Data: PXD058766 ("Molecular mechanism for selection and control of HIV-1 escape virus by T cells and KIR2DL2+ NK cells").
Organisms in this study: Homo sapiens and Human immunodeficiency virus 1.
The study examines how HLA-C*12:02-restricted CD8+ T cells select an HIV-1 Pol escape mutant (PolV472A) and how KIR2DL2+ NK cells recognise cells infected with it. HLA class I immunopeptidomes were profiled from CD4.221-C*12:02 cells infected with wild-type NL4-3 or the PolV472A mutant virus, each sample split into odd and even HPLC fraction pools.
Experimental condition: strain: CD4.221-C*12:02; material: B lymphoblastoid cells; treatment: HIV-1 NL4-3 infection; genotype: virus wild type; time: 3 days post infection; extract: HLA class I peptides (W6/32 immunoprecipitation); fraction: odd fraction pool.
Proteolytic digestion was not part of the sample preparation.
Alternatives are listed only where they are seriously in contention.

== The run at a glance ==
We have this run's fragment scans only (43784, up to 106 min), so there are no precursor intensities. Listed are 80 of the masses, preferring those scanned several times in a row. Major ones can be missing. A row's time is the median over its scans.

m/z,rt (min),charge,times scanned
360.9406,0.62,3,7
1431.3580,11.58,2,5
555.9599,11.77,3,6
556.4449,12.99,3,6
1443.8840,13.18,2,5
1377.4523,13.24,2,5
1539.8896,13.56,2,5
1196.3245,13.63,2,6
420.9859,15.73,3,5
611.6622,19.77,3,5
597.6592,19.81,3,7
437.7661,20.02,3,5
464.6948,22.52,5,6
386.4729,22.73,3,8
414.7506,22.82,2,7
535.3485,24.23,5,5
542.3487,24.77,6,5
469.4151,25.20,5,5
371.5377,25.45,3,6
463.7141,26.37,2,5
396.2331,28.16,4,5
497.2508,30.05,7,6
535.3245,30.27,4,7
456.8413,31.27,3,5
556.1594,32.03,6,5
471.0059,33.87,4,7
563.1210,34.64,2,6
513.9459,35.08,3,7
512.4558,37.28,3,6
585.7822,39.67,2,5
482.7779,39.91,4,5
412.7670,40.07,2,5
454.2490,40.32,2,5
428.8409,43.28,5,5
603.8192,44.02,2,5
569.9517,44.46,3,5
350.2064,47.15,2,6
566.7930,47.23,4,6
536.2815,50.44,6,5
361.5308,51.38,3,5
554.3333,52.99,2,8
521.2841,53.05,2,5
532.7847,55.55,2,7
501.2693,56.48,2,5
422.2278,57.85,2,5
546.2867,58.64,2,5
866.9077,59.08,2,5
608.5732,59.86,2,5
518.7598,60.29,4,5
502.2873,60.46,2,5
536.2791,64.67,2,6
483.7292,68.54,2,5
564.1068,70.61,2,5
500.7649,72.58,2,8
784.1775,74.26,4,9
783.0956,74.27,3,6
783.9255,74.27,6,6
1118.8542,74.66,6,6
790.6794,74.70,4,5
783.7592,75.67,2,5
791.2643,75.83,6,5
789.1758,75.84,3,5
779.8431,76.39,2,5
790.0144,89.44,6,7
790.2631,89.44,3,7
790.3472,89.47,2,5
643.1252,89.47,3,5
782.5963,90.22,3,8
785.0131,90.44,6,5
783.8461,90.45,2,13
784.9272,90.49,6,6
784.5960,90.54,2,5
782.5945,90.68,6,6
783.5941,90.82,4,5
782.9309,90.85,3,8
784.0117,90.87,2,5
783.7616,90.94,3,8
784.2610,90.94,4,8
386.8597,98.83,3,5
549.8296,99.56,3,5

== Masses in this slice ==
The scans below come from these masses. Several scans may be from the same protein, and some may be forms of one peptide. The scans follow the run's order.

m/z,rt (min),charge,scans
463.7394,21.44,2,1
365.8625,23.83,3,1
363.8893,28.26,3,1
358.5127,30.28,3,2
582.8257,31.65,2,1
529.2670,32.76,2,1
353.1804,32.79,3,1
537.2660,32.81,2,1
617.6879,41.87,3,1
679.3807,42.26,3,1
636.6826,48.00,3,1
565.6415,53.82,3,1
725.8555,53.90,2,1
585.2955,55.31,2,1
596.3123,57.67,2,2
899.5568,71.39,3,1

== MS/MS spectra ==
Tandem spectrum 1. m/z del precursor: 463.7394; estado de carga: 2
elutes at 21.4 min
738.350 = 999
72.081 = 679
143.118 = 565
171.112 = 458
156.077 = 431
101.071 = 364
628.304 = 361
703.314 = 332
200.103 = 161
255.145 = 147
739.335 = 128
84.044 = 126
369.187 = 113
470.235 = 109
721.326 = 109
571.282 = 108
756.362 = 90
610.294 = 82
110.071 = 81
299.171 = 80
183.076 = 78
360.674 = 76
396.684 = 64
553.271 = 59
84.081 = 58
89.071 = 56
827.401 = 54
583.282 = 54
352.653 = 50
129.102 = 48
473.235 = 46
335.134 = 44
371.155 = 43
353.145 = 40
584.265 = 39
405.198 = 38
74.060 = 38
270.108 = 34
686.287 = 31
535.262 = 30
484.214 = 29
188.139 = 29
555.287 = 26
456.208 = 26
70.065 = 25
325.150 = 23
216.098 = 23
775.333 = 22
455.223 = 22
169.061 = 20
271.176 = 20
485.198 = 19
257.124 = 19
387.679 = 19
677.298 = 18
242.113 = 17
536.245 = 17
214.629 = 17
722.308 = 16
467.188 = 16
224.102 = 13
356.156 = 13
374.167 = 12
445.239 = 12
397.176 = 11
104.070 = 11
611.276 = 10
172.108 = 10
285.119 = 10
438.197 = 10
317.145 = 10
Proposed peptide: VAQGTTNVH
Match confidence: firm, 99%
From: Proliferation marker protein Ki-67 (MKI67, P46013)
What each peak is: {"738.350": "y7-H2O", "72.081": "imm(V)", "143.118": "a2", "171.112": "b2", "156.077": "y1", "101.071": "imm(Q)", "628.304": "y6", "200.103": "internal AQ", "255.145": "y2", "739.335": "y7-NH3", "84.044": "imm(Q-NH3)", "369.187": "y3", "470.235": "y4", "571.282": "y5", "756.362": "y7", "610.294": "y6-H2O", "110.071": "imm(H)", "299.171": "b3", "553.271": "y5-H2O", "827.401": "y8", "405.198": "y8-H2O(2+)", "74.060": "imm(T)", "216.098": "internal TN", "455.223": "prec-NH3(2+)", "271.176": "a3", "257.124": "internal AQG", "374.167": "internal GTTN", "611.276": "y6-NH3", "172.108": "internal AQ-CO", "317.145": "internal TTN"}

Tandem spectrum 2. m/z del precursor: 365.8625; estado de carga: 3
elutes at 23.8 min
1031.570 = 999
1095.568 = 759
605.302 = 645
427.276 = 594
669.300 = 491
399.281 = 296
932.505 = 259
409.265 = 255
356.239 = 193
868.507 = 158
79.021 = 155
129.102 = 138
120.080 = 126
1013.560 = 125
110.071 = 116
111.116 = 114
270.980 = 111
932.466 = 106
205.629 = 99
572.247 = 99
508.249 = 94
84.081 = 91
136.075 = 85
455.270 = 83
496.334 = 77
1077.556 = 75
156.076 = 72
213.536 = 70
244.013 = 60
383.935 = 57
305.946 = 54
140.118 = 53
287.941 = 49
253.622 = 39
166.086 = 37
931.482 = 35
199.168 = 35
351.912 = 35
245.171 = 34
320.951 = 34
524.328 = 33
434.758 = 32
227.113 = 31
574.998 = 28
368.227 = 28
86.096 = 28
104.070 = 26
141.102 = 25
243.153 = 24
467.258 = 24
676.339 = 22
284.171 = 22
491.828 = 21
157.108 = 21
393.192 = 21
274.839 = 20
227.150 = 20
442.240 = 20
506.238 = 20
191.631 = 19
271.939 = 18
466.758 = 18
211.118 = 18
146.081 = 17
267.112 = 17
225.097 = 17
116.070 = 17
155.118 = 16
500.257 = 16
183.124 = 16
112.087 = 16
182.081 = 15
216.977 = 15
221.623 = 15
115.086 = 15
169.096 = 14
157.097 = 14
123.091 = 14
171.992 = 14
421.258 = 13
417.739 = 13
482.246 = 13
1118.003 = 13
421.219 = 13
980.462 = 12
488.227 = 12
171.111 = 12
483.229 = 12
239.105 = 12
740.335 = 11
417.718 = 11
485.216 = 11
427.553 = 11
Proposed peptide: RAKAPSRM[Oxidation]Y
Match confidence: firm, 99%
From: Echinoderm microtubule-associated protein-like 3 (EML3, Q32P44)
What each peak is: {"1095.568": "prec", "605.302": "y5-CH4SO", "427.276": "b4", "669.300": "y5", "399.281": "a4", "409.265": "b4-H2O", "356.239": "b3", "205.629": "b4-NH3(2+)", "572.247": "y4", "508.249": "y4-CH4SO", "84.081": "imm(K-NH3)", "136.075": "imm(Y)", "496.334": "a5", "524.328": "b5", "368.227": "internal AKAP", "676.339": "y6-CH4SO", "211.118": "b2-NH3", "112.087": "imm(R-NH3)", "182.081": "y1", "421.219": "y3-CH4SO", "488.227": "internal PSRM[Oxidation]", "740.335": "y6", "485.216": "y3"}

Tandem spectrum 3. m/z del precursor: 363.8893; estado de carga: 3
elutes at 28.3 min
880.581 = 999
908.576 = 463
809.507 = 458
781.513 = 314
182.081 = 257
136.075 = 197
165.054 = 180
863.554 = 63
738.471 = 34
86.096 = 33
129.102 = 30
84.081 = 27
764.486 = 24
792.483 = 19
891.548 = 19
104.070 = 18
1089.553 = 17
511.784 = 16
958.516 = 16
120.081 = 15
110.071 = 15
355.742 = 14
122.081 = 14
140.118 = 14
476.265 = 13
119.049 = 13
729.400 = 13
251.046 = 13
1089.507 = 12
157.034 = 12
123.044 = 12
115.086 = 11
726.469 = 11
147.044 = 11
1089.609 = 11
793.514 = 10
Proposed peptide: RTKRPVAVY
Match confidence: good, 90%
From: Rho GTPase-activating protein 10 (ARHGAP10, A1A4S6)
What each peak is: {"880.581": "a8", "908.576": "b8", "809.507": "b7", "781.513": "a7", "182.081": "y1", "136.075": "imm(Y)", "738.471": "b6", "84.081": "imm(K-NH3)", "792.483": "b7-NH3", "891.548": "b8-NH3"}

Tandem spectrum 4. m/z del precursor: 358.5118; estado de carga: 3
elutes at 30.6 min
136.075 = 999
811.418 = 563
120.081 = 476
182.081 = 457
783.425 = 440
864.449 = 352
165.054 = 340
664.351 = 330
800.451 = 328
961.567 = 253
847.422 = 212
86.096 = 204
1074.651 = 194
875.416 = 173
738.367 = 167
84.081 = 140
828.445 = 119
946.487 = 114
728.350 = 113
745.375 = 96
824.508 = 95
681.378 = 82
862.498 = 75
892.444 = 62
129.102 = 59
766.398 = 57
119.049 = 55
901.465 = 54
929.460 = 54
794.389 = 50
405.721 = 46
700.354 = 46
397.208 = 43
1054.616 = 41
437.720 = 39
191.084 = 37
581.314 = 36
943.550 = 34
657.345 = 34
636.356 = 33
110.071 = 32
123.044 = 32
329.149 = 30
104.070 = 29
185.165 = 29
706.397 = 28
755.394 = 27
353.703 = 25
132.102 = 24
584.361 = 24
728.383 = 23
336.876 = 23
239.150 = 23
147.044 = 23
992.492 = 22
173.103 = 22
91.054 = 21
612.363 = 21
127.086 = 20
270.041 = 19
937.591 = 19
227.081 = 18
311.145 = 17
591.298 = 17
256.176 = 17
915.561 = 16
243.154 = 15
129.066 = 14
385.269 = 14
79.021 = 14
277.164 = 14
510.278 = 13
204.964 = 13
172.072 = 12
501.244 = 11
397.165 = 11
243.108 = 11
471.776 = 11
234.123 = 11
Proposed peptide: M[Oxidation]ARKAGNFY
Match confidence: good, 85%
From: Large ribosomal subunit protein uL30 (RPL7, P18124)
What each peak is: {"136.075": "imm(Y)", "120.081": "imm(F)", "182.081": "y1", "864.449": "a8", "875.416": "b8-NH3", "84.081": "imm(K-NH3)", "828.445": "b8-CH4SO", "728.350": "b7-NH3", "745.375": "b7", "681.378": "b7-CH4SO", "892.444": "b8", "437.720": "b8-H2O(2+)", "191.084": "a2", "329.149": "y2", "243.108": "internal AGN"}

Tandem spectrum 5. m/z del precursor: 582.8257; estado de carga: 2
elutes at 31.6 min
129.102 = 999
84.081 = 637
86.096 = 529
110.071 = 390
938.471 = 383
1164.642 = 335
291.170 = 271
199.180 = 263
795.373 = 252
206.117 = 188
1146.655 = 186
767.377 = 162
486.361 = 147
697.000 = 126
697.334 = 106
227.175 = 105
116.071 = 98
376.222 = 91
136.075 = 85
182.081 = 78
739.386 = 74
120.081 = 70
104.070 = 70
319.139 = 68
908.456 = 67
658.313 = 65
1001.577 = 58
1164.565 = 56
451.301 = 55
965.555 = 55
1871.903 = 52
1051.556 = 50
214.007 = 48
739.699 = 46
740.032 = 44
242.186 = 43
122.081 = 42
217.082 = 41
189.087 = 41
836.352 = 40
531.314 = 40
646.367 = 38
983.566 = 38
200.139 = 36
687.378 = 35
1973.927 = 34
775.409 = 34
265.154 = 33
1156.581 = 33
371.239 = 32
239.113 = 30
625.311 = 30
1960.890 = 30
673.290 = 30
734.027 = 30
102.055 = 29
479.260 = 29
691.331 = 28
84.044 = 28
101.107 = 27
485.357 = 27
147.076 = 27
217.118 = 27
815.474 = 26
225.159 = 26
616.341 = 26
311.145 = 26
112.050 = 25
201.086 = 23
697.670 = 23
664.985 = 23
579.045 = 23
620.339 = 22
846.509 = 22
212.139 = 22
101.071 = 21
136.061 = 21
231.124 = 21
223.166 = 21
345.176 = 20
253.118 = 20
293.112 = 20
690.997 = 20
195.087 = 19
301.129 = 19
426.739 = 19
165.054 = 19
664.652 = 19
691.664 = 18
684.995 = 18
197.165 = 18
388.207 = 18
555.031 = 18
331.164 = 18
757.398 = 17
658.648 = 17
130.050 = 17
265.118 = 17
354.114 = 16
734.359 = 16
Proposed peptide: LIYEKAKHY
Match confidence: firm, 99%
From: Large ribosomal subunit protein uL30 (RPL7, P18124)
What each peak is: {"84.081": "imm(K-NH3)", "86.096": "imm(L/I)", "110.071": "imm(H)", "938.471": "y7", "1164.642": "prec", "199.180": "a2", "227.175": "b2", "136.075": "imm(Y)", "182.081": "y1", "319.139": "y2", "965.555": "b8-H2O", "1051.556": "y8", "646.367": "y5", "983.566": "b8", "775.409": "y6", "102.055": "imm(E)", "84.044": "imm(E-H2O)", "101.107": "imm(K)", "846.509": "b7", "301.129": "y2-H2O", "388.207": "y6(2+)", "757.398": "y6-H2O"}

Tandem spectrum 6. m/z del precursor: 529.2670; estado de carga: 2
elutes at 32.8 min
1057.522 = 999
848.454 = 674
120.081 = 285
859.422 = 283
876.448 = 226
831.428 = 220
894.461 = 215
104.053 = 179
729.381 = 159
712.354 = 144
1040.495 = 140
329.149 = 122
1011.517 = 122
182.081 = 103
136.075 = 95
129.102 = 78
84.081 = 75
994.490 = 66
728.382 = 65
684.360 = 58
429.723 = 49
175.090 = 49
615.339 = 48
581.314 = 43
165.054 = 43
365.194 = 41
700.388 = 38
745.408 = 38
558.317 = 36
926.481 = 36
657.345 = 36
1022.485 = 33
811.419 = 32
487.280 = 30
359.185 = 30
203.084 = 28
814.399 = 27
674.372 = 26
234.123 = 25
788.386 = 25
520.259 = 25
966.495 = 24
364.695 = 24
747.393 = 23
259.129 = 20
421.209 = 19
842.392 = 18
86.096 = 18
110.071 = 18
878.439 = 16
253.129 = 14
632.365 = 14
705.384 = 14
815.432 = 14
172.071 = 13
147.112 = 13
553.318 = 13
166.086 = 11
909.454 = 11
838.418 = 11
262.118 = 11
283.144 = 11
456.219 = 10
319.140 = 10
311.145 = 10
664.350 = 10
Relative to scan 4, the neutral mass is about 15.99 Da lighter. Shared peaks include that scan's y1 and y2. Shifted by that mass: that scan's b7 to 729.381, b8 to 876.448.
Proposed peptide: MARKAGNFY
Match confidence: firm, 99%
From: Large ribosomal subunit protein uL30 (RPL7, P18124)
What each peak is: {"1057.522": "prec", "848.454": "a8", "120.081": "imm(F)", "859.422": "b8-NH3", "876.448": "b8", "104.053": "imm(M)", "729.381": "b7", "712.354": "b7-NH3", "329.149": "y2", "182.081": "y1", "136.075": "imm(Y)", "84.081": "imm(K-NH3)", "429.723": "b8-H2O(2+)", "175.090": "a2", "615.339": "b6", "365.194": "b7(2+)", "558.317": "b5", "926.481": "y8", "487.280": "b4", "359.185": "b3", "203.084": "b2", "520.259": "prec-H2O(2+)", "909.454": "y8-NH3", "838.418": "y7-NH3", "319.140": "internal GNF"}

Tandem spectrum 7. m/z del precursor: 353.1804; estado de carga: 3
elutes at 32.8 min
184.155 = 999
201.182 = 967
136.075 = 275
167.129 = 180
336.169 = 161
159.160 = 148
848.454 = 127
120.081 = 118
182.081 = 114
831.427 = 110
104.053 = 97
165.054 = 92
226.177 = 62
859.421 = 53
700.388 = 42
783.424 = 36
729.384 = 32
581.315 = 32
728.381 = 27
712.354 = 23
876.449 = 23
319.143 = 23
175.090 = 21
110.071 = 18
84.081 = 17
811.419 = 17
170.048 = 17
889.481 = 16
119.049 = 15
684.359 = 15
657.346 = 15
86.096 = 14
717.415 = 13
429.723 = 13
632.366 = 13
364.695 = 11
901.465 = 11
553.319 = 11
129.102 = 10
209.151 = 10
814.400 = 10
Same neutral mass as scan 6, in a different charge state and at about the same time. The peaks in common include scan 6's b7, b8 and y1.
Proposed peptide: MARKAGNFY
Match confidence: good, 90%
From: Large ribosomal subunit protein uL30 (RPL7, P18124)
What each peak is: {"136.075": "imm(Y)", "848.454": "a8", "120.081": "imm(F)", "182.081": "y1", "104.053": "imm(M)", "859.421": "b8-NH3", "729.384": "b7", "712.354": "b7-NH3", "876.449": "b8", "175.090": "a2", "84.081": "imm(K-NH3)", "429.723": "b8-H2O(2+)"}

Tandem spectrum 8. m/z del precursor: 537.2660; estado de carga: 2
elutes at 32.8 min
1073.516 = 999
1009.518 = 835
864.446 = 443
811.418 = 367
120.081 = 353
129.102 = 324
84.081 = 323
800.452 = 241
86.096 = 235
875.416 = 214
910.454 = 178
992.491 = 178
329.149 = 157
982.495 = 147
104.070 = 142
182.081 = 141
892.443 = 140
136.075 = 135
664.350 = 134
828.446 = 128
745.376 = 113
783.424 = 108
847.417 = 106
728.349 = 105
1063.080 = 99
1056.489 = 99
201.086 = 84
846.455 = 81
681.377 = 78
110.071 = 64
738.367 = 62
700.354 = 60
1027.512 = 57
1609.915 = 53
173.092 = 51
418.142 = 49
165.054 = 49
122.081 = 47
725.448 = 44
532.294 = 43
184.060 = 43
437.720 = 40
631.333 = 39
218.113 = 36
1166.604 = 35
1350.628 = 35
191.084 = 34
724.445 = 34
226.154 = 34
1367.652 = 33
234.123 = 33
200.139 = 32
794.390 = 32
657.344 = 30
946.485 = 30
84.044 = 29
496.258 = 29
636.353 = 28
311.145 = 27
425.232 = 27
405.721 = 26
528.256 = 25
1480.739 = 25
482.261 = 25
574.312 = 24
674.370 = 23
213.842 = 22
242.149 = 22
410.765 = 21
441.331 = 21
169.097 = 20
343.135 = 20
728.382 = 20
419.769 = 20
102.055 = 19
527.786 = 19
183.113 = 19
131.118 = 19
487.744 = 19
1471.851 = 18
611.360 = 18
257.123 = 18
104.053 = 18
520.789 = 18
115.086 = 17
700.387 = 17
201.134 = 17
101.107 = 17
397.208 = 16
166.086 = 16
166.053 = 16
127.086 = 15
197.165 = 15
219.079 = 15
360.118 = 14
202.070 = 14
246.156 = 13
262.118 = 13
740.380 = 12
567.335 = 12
The same neutral mass as scan 4, in a different charge state, but 2 min later. The peaks in common include scan 4's b7, b8, y1 and y2.
Proposed peptide: M[Oxidation]ARKAGNFY
Match confidence: firm, 98%
From: Large ribosomal subunit protein uL30 (RPL7, P18124)
What each peak is: {"1073.516": "prec", "864.446": "a8", "120.081": "imm(F)", "84.081": "imm(K-NH3)", "875.416": "b8-NH3", "329.149": "y2", "182.081": "y1", "892.443": "b8", "136.075": "imm(Y)", "828.446": "b8-CH4SO", "745.376": "b7", "728.349": "b7-NH3", "681.377": "b7-CH4SO", "437.720": "b8-H2O(2+)", "631.333": "b6", "191.084": "a2", "528.256": "prec-H2O(2+)", "574.312": "b5", "104.053": "imm(M)", "101.107": "imm(K)", "219.079": "b2", "567.335": "b6-CH4SO"}

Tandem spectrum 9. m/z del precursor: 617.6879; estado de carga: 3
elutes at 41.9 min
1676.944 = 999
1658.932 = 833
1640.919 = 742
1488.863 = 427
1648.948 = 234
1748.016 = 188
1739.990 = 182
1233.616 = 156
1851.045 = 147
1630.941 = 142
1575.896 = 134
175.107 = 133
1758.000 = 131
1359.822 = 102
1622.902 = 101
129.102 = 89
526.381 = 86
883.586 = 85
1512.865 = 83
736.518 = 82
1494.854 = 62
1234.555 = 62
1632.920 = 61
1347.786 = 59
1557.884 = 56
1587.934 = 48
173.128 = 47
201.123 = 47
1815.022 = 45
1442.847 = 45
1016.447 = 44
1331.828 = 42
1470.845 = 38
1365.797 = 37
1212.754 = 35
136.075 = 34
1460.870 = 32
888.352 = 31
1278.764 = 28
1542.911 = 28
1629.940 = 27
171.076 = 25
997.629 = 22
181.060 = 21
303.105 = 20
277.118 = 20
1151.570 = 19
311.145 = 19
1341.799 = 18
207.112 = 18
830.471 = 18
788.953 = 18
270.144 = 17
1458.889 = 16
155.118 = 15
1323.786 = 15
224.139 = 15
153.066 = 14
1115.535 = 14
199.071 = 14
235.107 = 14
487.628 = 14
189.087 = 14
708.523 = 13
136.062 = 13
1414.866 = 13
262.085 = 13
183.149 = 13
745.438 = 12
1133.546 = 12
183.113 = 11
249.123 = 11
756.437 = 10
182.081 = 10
Proposed peptide: KRLKPLFNKSFESTVG
Match confidence: firm, 99%
From: Cation-dependent mannose-6-phosphate receptor (M6PR, P20645)
What each peak is: {"1676.944": "b14", "1658.932": "b14-H2O", "1488.863": "b12", "1648.948": "a14", "1851.045": "prec", "1575.896": "b13", "175.107": "y2", "1758.000": "b15-H2O", "1359.822": "b11", "526.381": "b4", "883.586": "b7", "736.518": "b6", "1557.884": "b13-H2O", "173.128": "internal TV-CO", "201.123": "internal TV", "1331.828": "a11", "1470.845": "b12-H2O", "1212.754": "b10", "1460.870": "a12", "171.076": "internal ST-H2O", "997.629": "b8", "277.118": "internal FE", "207.112": "internal SF-CO", "1115.535": "y10", "235.107": "internal SF", "189.087": "internal ST", "708.523": "a6", "183.113": "internal TV-H2O", "249.123": "internal FE-CO"}

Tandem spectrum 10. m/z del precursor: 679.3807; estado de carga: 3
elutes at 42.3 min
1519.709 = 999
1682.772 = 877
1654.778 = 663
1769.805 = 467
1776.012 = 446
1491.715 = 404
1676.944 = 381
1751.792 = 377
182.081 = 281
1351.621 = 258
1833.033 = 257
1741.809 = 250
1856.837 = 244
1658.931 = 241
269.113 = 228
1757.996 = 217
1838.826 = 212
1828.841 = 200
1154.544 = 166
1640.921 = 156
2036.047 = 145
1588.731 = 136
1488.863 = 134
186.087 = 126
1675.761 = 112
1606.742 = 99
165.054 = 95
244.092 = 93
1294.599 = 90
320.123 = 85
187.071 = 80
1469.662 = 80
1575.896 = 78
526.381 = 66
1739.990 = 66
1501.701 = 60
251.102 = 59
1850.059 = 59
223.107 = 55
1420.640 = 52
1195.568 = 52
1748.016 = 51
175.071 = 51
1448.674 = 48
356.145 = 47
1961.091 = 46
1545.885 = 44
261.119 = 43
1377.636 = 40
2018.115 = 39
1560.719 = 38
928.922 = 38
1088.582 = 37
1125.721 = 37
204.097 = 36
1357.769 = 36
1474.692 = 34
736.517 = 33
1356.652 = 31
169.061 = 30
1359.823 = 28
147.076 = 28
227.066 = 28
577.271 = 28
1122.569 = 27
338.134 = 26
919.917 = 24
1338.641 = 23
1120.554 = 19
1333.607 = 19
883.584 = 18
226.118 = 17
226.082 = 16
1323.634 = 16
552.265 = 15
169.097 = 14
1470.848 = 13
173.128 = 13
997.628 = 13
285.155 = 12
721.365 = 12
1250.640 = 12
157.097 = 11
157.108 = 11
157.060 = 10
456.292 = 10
Against scan 9, this peptide measures about 185.08 Da heavier. Shared peaks include that scan's b4, b6, b7, b8, b11, b12, b13 and b14.
Proposed peptide: KRLKPLFNKSFESTVGQG
Match confidence: firm, 99%
From: Cation-dependent mannose-6-phosphate receptor (M6PR, P20645)
What each peak is: {"1776.012": "b15", "1676.944": "b14", "1833.033": "b16", "1658.931": "b14-H2O", "1757.996": "b15-H2O", "1488.863": "b12", "186.087": "y2-H2O", "244.092": "y3-NH3", "187.071": "y2-NH3", "1575.896": "b13", "526.381": "b4", "1748.016": "a15", "1961.091": "b17", "261.119": "y3", "1125.721": "b9", "204.097": "y2", "736.517": "b6", "1359.823": "b11", "577.271": "y11(2+)", "883.584": "b7", "1470.848": "b12-H2O", "997.628": "b8", "285.155": "internal VGQ"}

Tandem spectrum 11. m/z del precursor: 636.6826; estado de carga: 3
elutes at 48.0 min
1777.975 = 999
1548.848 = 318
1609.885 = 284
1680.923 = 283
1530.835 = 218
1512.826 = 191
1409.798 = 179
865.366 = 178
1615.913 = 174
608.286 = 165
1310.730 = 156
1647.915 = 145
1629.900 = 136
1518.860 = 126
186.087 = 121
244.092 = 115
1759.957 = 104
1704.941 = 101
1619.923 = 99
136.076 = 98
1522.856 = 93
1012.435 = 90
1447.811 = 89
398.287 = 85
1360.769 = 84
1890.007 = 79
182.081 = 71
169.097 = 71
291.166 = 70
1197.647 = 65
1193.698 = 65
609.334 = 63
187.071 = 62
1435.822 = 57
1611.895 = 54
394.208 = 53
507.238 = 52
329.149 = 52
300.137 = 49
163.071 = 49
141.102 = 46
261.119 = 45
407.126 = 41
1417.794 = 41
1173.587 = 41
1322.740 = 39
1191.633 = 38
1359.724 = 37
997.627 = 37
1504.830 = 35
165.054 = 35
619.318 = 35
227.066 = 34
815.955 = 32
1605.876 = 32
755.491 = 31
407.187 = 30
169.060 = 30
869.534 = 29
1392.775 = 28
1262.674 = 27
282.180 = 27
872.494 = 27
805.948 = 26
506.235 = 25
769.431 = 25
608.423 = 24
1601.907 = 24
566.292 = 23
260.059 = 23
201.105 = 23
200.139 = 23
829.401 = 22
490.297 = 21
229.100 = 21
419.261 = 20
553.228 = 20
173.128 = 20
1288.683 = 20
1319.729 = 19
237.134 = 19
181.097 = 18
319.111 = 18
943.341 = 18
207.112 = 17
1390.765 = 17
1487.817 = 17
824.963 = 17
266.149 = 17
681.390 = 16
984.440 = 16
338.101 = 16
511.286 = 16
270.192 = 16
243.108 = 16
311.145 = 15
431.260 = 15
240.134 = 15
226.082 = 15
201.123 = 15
Relative to scan 10, this peptide measures about 128.09 Da lighter. The peaks in common include scan 10's y3. Shifted by that mass: that scan's b4 to 398.287 (b3 here), b6 to 608.423 (b5 here), b7 to 755.491 (b6 here), b8 to 869.534 (b7 here), b9 to 997.627 (b8 here).
Proposed peptide: RLKPLFNKSFESTVGQG
Match confidence: firm, 99%
From: Cation-dependent mannose-6-phosphate receptor (M6PR, P20645)
What each peak is: {"1548.848": "b13", "1530.835": "b13-H2O", "1647.915": "b14", "1629.900": "b14-H2O", "186.087": "y2-H2O", "244.092": "y3-NH3", "1704.941": "b15", "1619.923": "a14", "1447.811": "b12", "398.287": "b3", "1360.769": "b11", "187.071": "y2-NH3", "261.119": "y3", "997.627": "b8", "815.955": "b14-NH3(2+)", "755.491": "b6", "869.534": "b7", "608.423": "b5", "270.192": "b2", "243.108": "y3-H2O"}

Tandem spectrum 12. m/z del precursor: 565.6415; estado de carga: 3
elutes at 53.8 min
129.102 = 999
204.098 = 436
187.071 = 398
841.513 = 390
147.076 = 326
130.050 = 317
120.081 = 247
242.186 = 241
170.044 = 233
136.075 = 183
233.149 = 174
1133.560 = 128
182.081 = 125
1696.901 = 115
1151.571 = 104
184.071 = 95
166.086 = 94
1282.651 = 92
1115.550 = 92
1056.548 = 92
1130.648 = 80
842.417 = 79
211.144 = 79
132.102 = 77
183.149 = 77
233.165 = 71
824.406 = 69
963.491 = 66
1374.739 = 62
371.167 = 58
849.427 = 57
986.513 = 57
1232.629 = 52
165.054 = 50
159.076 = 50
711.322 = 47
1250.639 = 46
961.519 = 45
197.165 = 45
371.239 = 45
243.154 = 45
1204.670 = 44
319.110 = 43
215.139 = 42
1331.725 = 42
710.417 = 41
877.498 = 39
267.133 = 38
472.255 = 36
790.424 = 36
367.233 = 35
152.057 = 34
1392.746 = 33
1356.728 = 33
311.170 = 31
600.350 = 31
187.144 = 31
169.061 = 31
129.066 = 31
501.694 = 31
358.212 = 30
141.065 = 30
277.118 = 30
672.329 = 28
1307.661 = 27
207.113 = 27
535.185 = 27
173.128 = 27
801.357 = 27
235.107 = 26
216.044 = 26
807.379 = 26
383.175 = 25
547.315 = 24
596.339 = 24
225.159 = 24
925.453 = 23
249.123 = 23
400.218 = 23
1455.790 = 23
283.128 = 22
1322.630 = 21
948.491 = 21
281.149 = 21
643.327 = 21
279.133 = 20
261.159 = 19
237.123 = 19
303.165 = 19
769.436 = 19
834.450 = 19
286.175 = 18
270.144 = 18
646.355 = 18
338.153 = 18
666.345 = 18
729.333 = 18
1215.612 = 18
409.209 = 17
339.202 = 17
Proposed peptide: LKPLFNKSFESTVGQ
Match confidence: firm, 99%
From: Cation-dependent mannose-6-phosphate receptor (M6PR, P20645)
What each peak is: {"204.098": "y2", "187.071": "y2-NH3", "147.076": "y1", "130.050": "y1-NH3", "120.081": "imm(F)", "242.186": "b2", "1374.739": "b12-H2O", "1204.670": "b10", "472.255": "internal PLFN", "1392.746": "b12", "600.350": "internal PLFNK", "129.066": "y1-H2O", "358.212": "internal PLF", "225.159": "b2-NH3", "303.165": "y3", "646.355": "b11(2+)"}

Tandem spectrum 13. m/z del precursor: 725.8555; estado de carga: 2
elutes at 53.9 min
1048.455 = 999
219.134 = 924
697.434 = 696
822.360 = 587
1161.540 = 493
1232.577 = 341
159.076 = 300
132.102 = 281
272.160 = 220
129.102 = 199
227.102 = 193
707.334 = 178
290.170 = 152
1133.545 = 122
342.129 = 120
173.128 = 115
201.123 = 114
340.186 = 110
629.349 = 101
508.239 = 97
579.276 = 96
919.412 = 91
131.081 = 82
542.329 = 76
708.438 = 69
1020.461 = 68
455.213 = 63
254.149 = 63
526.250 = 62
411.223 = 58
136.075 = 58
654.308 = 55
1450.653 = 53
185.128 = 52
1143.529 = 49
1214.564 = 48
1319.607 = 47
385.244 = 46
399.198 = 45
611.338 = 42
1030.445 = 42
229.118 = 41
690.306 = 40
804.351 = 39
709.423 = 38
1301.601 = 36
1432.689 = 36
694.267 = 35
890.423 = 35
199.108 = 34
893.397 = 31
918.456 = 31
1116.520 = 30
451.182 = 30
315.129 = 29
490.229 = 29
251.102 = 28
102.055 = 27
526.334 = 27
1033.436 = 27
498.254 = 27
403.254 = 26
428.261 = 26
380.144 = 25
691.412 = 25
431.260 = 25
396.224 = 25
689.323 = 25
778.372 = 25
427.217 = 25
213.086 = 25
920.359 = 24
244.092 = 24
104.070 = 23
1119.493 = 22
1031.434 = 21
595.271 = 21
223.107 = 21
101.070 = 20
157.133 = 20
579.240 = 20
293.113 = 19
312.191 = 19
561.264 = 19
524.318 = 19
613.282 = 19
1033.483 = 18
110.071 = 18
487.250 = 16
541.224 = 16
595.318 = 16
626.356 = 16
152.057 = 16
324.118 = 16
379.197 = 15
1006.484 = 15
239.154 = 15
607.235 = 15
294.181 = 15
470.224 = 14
Proposed peptide: KSYEAQDPEIASL
Match confidence: firm, 99%
From: Protein C10 (C12orf57, Q99622)
What each peak is: {"1048.455": "b9", "219.134": "y2", "822.360": "b7", "1161.540": "b10", "1232.577": "b11", "159.076": "internal AS", "132.102": "y1", "272.160": "y3-H2O", "227.102": "internal PE", "707.334": "b6", "290.170": "y3", "1133.545": "a10", "342.129": "internal DPE", "201.123": "y2-H2O", "340.186": "internal PEI", "629.349": "y6", "508.239": "b4", "579.276": "b5", "919.412": "b8", "131.081": "internal AS-CO", "1020.461": "a9", "455.213": "internal DPEI", "411.223": "internal PEIA", "136.075": "imm(Y)", "185.128": "internal IA", "1143.529": "b10-H2O", "1214.564": "b11-H2O", "1319.607": "b12", "385.244": "y4-H2O", "611.338": "y6-H2O", "1030.445": "b9-H2O", "690.306": "b6-NH3", "804.351": "b7-H2O", "1301.601": "b12-H2O", "199.108": "b2-NH3", "451.182": "internal SYEA", "315.129": "internal AQD", "490.229": "b4-H2O", "251.102": "internal SY", "102.055": "imm(E)", "498.254": "internal PEIAS", "403.254": "y4", "380.144": "internal SYE", "689.323": "b6-H2O", "213.086": "internal DP", "244.092": "internal QD", "1031.434": "b9-NH3", "223.107": "internal SY-CO", "101.070": "imm(Q)", "157.133": "internal IA-CO", "293.113": "internal YE", "561.264": "b5-H2O", "324.118": "internal DPE-H2O", "379.197": "b3"}

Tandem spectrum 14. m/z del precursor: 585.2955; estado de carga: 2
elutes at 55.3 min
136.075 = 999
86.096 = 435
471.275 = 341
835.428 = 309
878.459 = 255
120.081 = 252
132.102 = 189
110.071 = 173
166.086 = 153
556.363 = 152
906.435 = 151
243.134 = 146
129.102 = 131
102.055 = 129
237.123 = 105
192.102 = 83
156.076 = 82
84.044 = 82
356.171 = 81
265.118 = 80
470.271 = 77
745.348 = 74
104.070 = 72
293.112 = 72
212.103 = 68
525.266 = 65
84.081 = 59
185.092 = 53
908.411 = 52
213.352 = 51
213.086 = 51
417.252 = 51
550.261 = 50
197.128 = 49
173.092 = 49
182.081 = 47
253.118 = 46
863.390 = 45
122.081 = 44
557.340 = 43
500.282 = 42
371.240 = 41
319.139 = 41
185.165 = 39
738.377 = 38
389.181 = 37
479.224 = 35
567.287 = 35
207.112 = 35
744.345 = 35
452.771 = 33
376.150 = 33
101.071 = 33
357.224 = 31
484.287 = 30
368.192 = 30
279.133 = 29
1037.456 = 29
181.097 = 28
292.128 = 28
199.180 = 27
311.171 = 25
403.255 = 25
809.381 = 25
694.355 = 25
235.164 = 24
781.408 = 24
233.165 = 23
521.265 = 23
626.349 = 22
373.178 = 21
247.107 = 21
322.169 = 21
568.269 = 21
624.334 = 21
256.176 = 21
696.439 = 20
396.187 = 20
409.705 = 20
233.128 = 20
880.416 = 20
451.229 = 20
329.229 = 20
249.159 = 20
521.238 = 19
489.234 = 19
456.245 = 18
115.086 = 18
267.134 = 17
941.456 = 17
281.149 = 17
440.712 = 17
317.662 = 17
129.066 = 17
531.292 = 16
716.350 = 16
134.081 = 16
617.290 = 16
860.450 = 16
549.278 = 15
Proposed peptide: GAYPTEKGLSF
Match confidence: firm, 98%
From: Neuroguidin (NGDN, Q8NEJ9)
What each peak is: {"136.075": "imm(Y)", "86.096": "imm(L/I)", "878.459": "y8", "120.081": "imm(F)", "166.086": "y1", "102.055": "imm(E)", "84.044": "imm(E-H2O)", "84.081": "imm(K-NH3)", "253.118": "y2", "389.181": "b4", "101.071": "a2", "292.128": "b3", "781.408": "y7", "521.265": "y9(2+)", "626.349": "internal PTEKGL", "456.245": "internal PTEK", "129.066": "b2", "860.450": "y8-H2O"}

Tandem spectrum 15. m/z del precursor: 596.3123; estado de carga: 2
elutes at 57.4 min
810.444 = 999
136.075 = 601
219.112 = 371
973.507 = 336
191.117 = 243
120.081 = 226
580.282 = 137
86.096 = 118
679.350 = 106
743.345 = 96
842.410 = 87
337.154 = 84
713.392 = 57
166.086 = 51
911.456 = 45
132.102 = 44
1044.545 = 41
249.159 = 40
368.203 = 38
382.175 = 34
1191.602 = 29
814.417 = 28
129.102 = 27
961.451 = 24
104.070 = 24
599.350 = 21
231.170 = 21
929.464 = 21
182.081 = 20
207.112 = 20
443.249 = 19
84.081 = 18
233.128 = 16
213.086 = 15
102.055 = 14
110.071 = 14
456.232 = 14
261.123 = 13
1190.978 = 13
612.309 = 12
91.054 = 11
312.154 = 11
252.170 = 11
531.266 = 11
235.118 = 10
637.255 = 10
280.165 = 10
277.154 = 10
Proposed peptide: FAYPNRPDVL
Match confidence: firm, 99%
From: Antigen peptide transporter 1 (TAP1, Q03518)
What each peak is: {"810.444": "y7", "136.075": "imm(Y)", "219.112": "b2", "973.507": "y8", "191.117": "a2", "120.081": "imm(F)", "580.282": "internal PNRPD", "86.096": "imm(L/I)", "679.350": "internal PNRPDV", "713.392": "y6", "132.102": "y1", "1044.545": "y9", "368.203": "internal PNR", "382.175": "b3", "961.451": "b8", "599.350": "y5", "231.170": "y2", "443.249": "y4", "233.128": "internal YP-CO", "213.086": "internal PD", "261.123": "internal YP", "312.154": "internal PDV", "531.266": "internal YPNR"}

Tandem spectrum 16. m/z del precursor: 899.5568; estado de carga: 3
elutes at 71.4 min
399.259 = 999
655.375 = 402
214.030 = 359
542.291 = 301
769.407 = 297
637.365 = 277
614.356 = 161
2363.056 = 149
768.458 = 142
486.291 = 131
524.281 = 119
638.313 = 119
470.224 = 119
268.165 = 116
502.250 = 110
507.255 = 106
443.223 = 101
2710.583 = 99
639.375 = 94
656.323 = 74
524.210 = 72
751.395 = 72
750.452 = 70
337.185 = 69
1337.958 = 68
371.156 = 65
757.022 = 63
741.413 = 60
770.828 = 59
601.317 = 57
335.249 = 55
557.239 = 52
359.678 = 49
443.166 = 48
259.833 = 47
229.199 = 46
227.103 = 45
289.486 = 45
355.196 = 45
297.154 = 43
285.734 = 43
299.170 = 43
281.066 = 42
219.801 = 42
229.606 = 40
Proposed peptide: not identified

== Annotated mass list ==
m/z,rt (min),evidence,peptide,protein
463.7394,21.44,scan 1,VAQGTTNVH,MKI67
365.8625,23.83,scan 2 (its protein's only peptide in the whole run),RAKAPSRM[Oxidation]Y,EML3 (rests on one peptide)
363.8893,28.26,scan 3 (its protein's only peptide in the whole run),RTKRPVAVY,ARHGAP10 (rests on one peptide)
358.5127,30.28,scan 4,M[Oxidation]ARKAGNFY,RPL7
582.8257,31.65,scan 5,LIYEKAKHY,RPL7
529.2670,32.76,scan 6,MARKAGNFY,RPL7
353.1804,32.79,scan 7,MARKAGNFY,RPL7
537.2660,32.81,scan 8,M[Oxidation]ARKAGNFY,RPL7
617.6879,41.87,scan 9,KRLKPLFNKSFESTVG,M6PR
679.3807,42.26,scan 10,KRLKPLFNKSFESTVGQG,M6PR
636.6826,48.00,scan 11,RLKPLFNKSFESTVGQG,M6PR
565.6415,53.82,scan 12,LKPLFNKSFESTVGQ,M6PR
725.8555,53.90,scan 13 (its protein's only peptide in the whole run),KSYEAQDPEIASL,C12orf57 (rests on one peptide)
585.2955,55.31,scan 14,GAYPTEKGLSF,NGDN
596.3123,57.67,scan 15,FAYPNRPDVL,TAP1
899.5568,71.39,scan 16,unlabelled,-

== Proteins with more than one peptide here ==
- Scans 4, 5, 6, 7 and 8: 2 peptides of Large ribosomal subunit protein uL30 (RPL7, P18124). These scans cover residues 49-57 and 74-82 of its 248 residues.
- Scans 9, 10, 11 and 12: 4 peptides of Cation-dependent mannose-6-phosphate receptor (M6PR, P20645). These scans cover residues 50-67 of its 277 residues.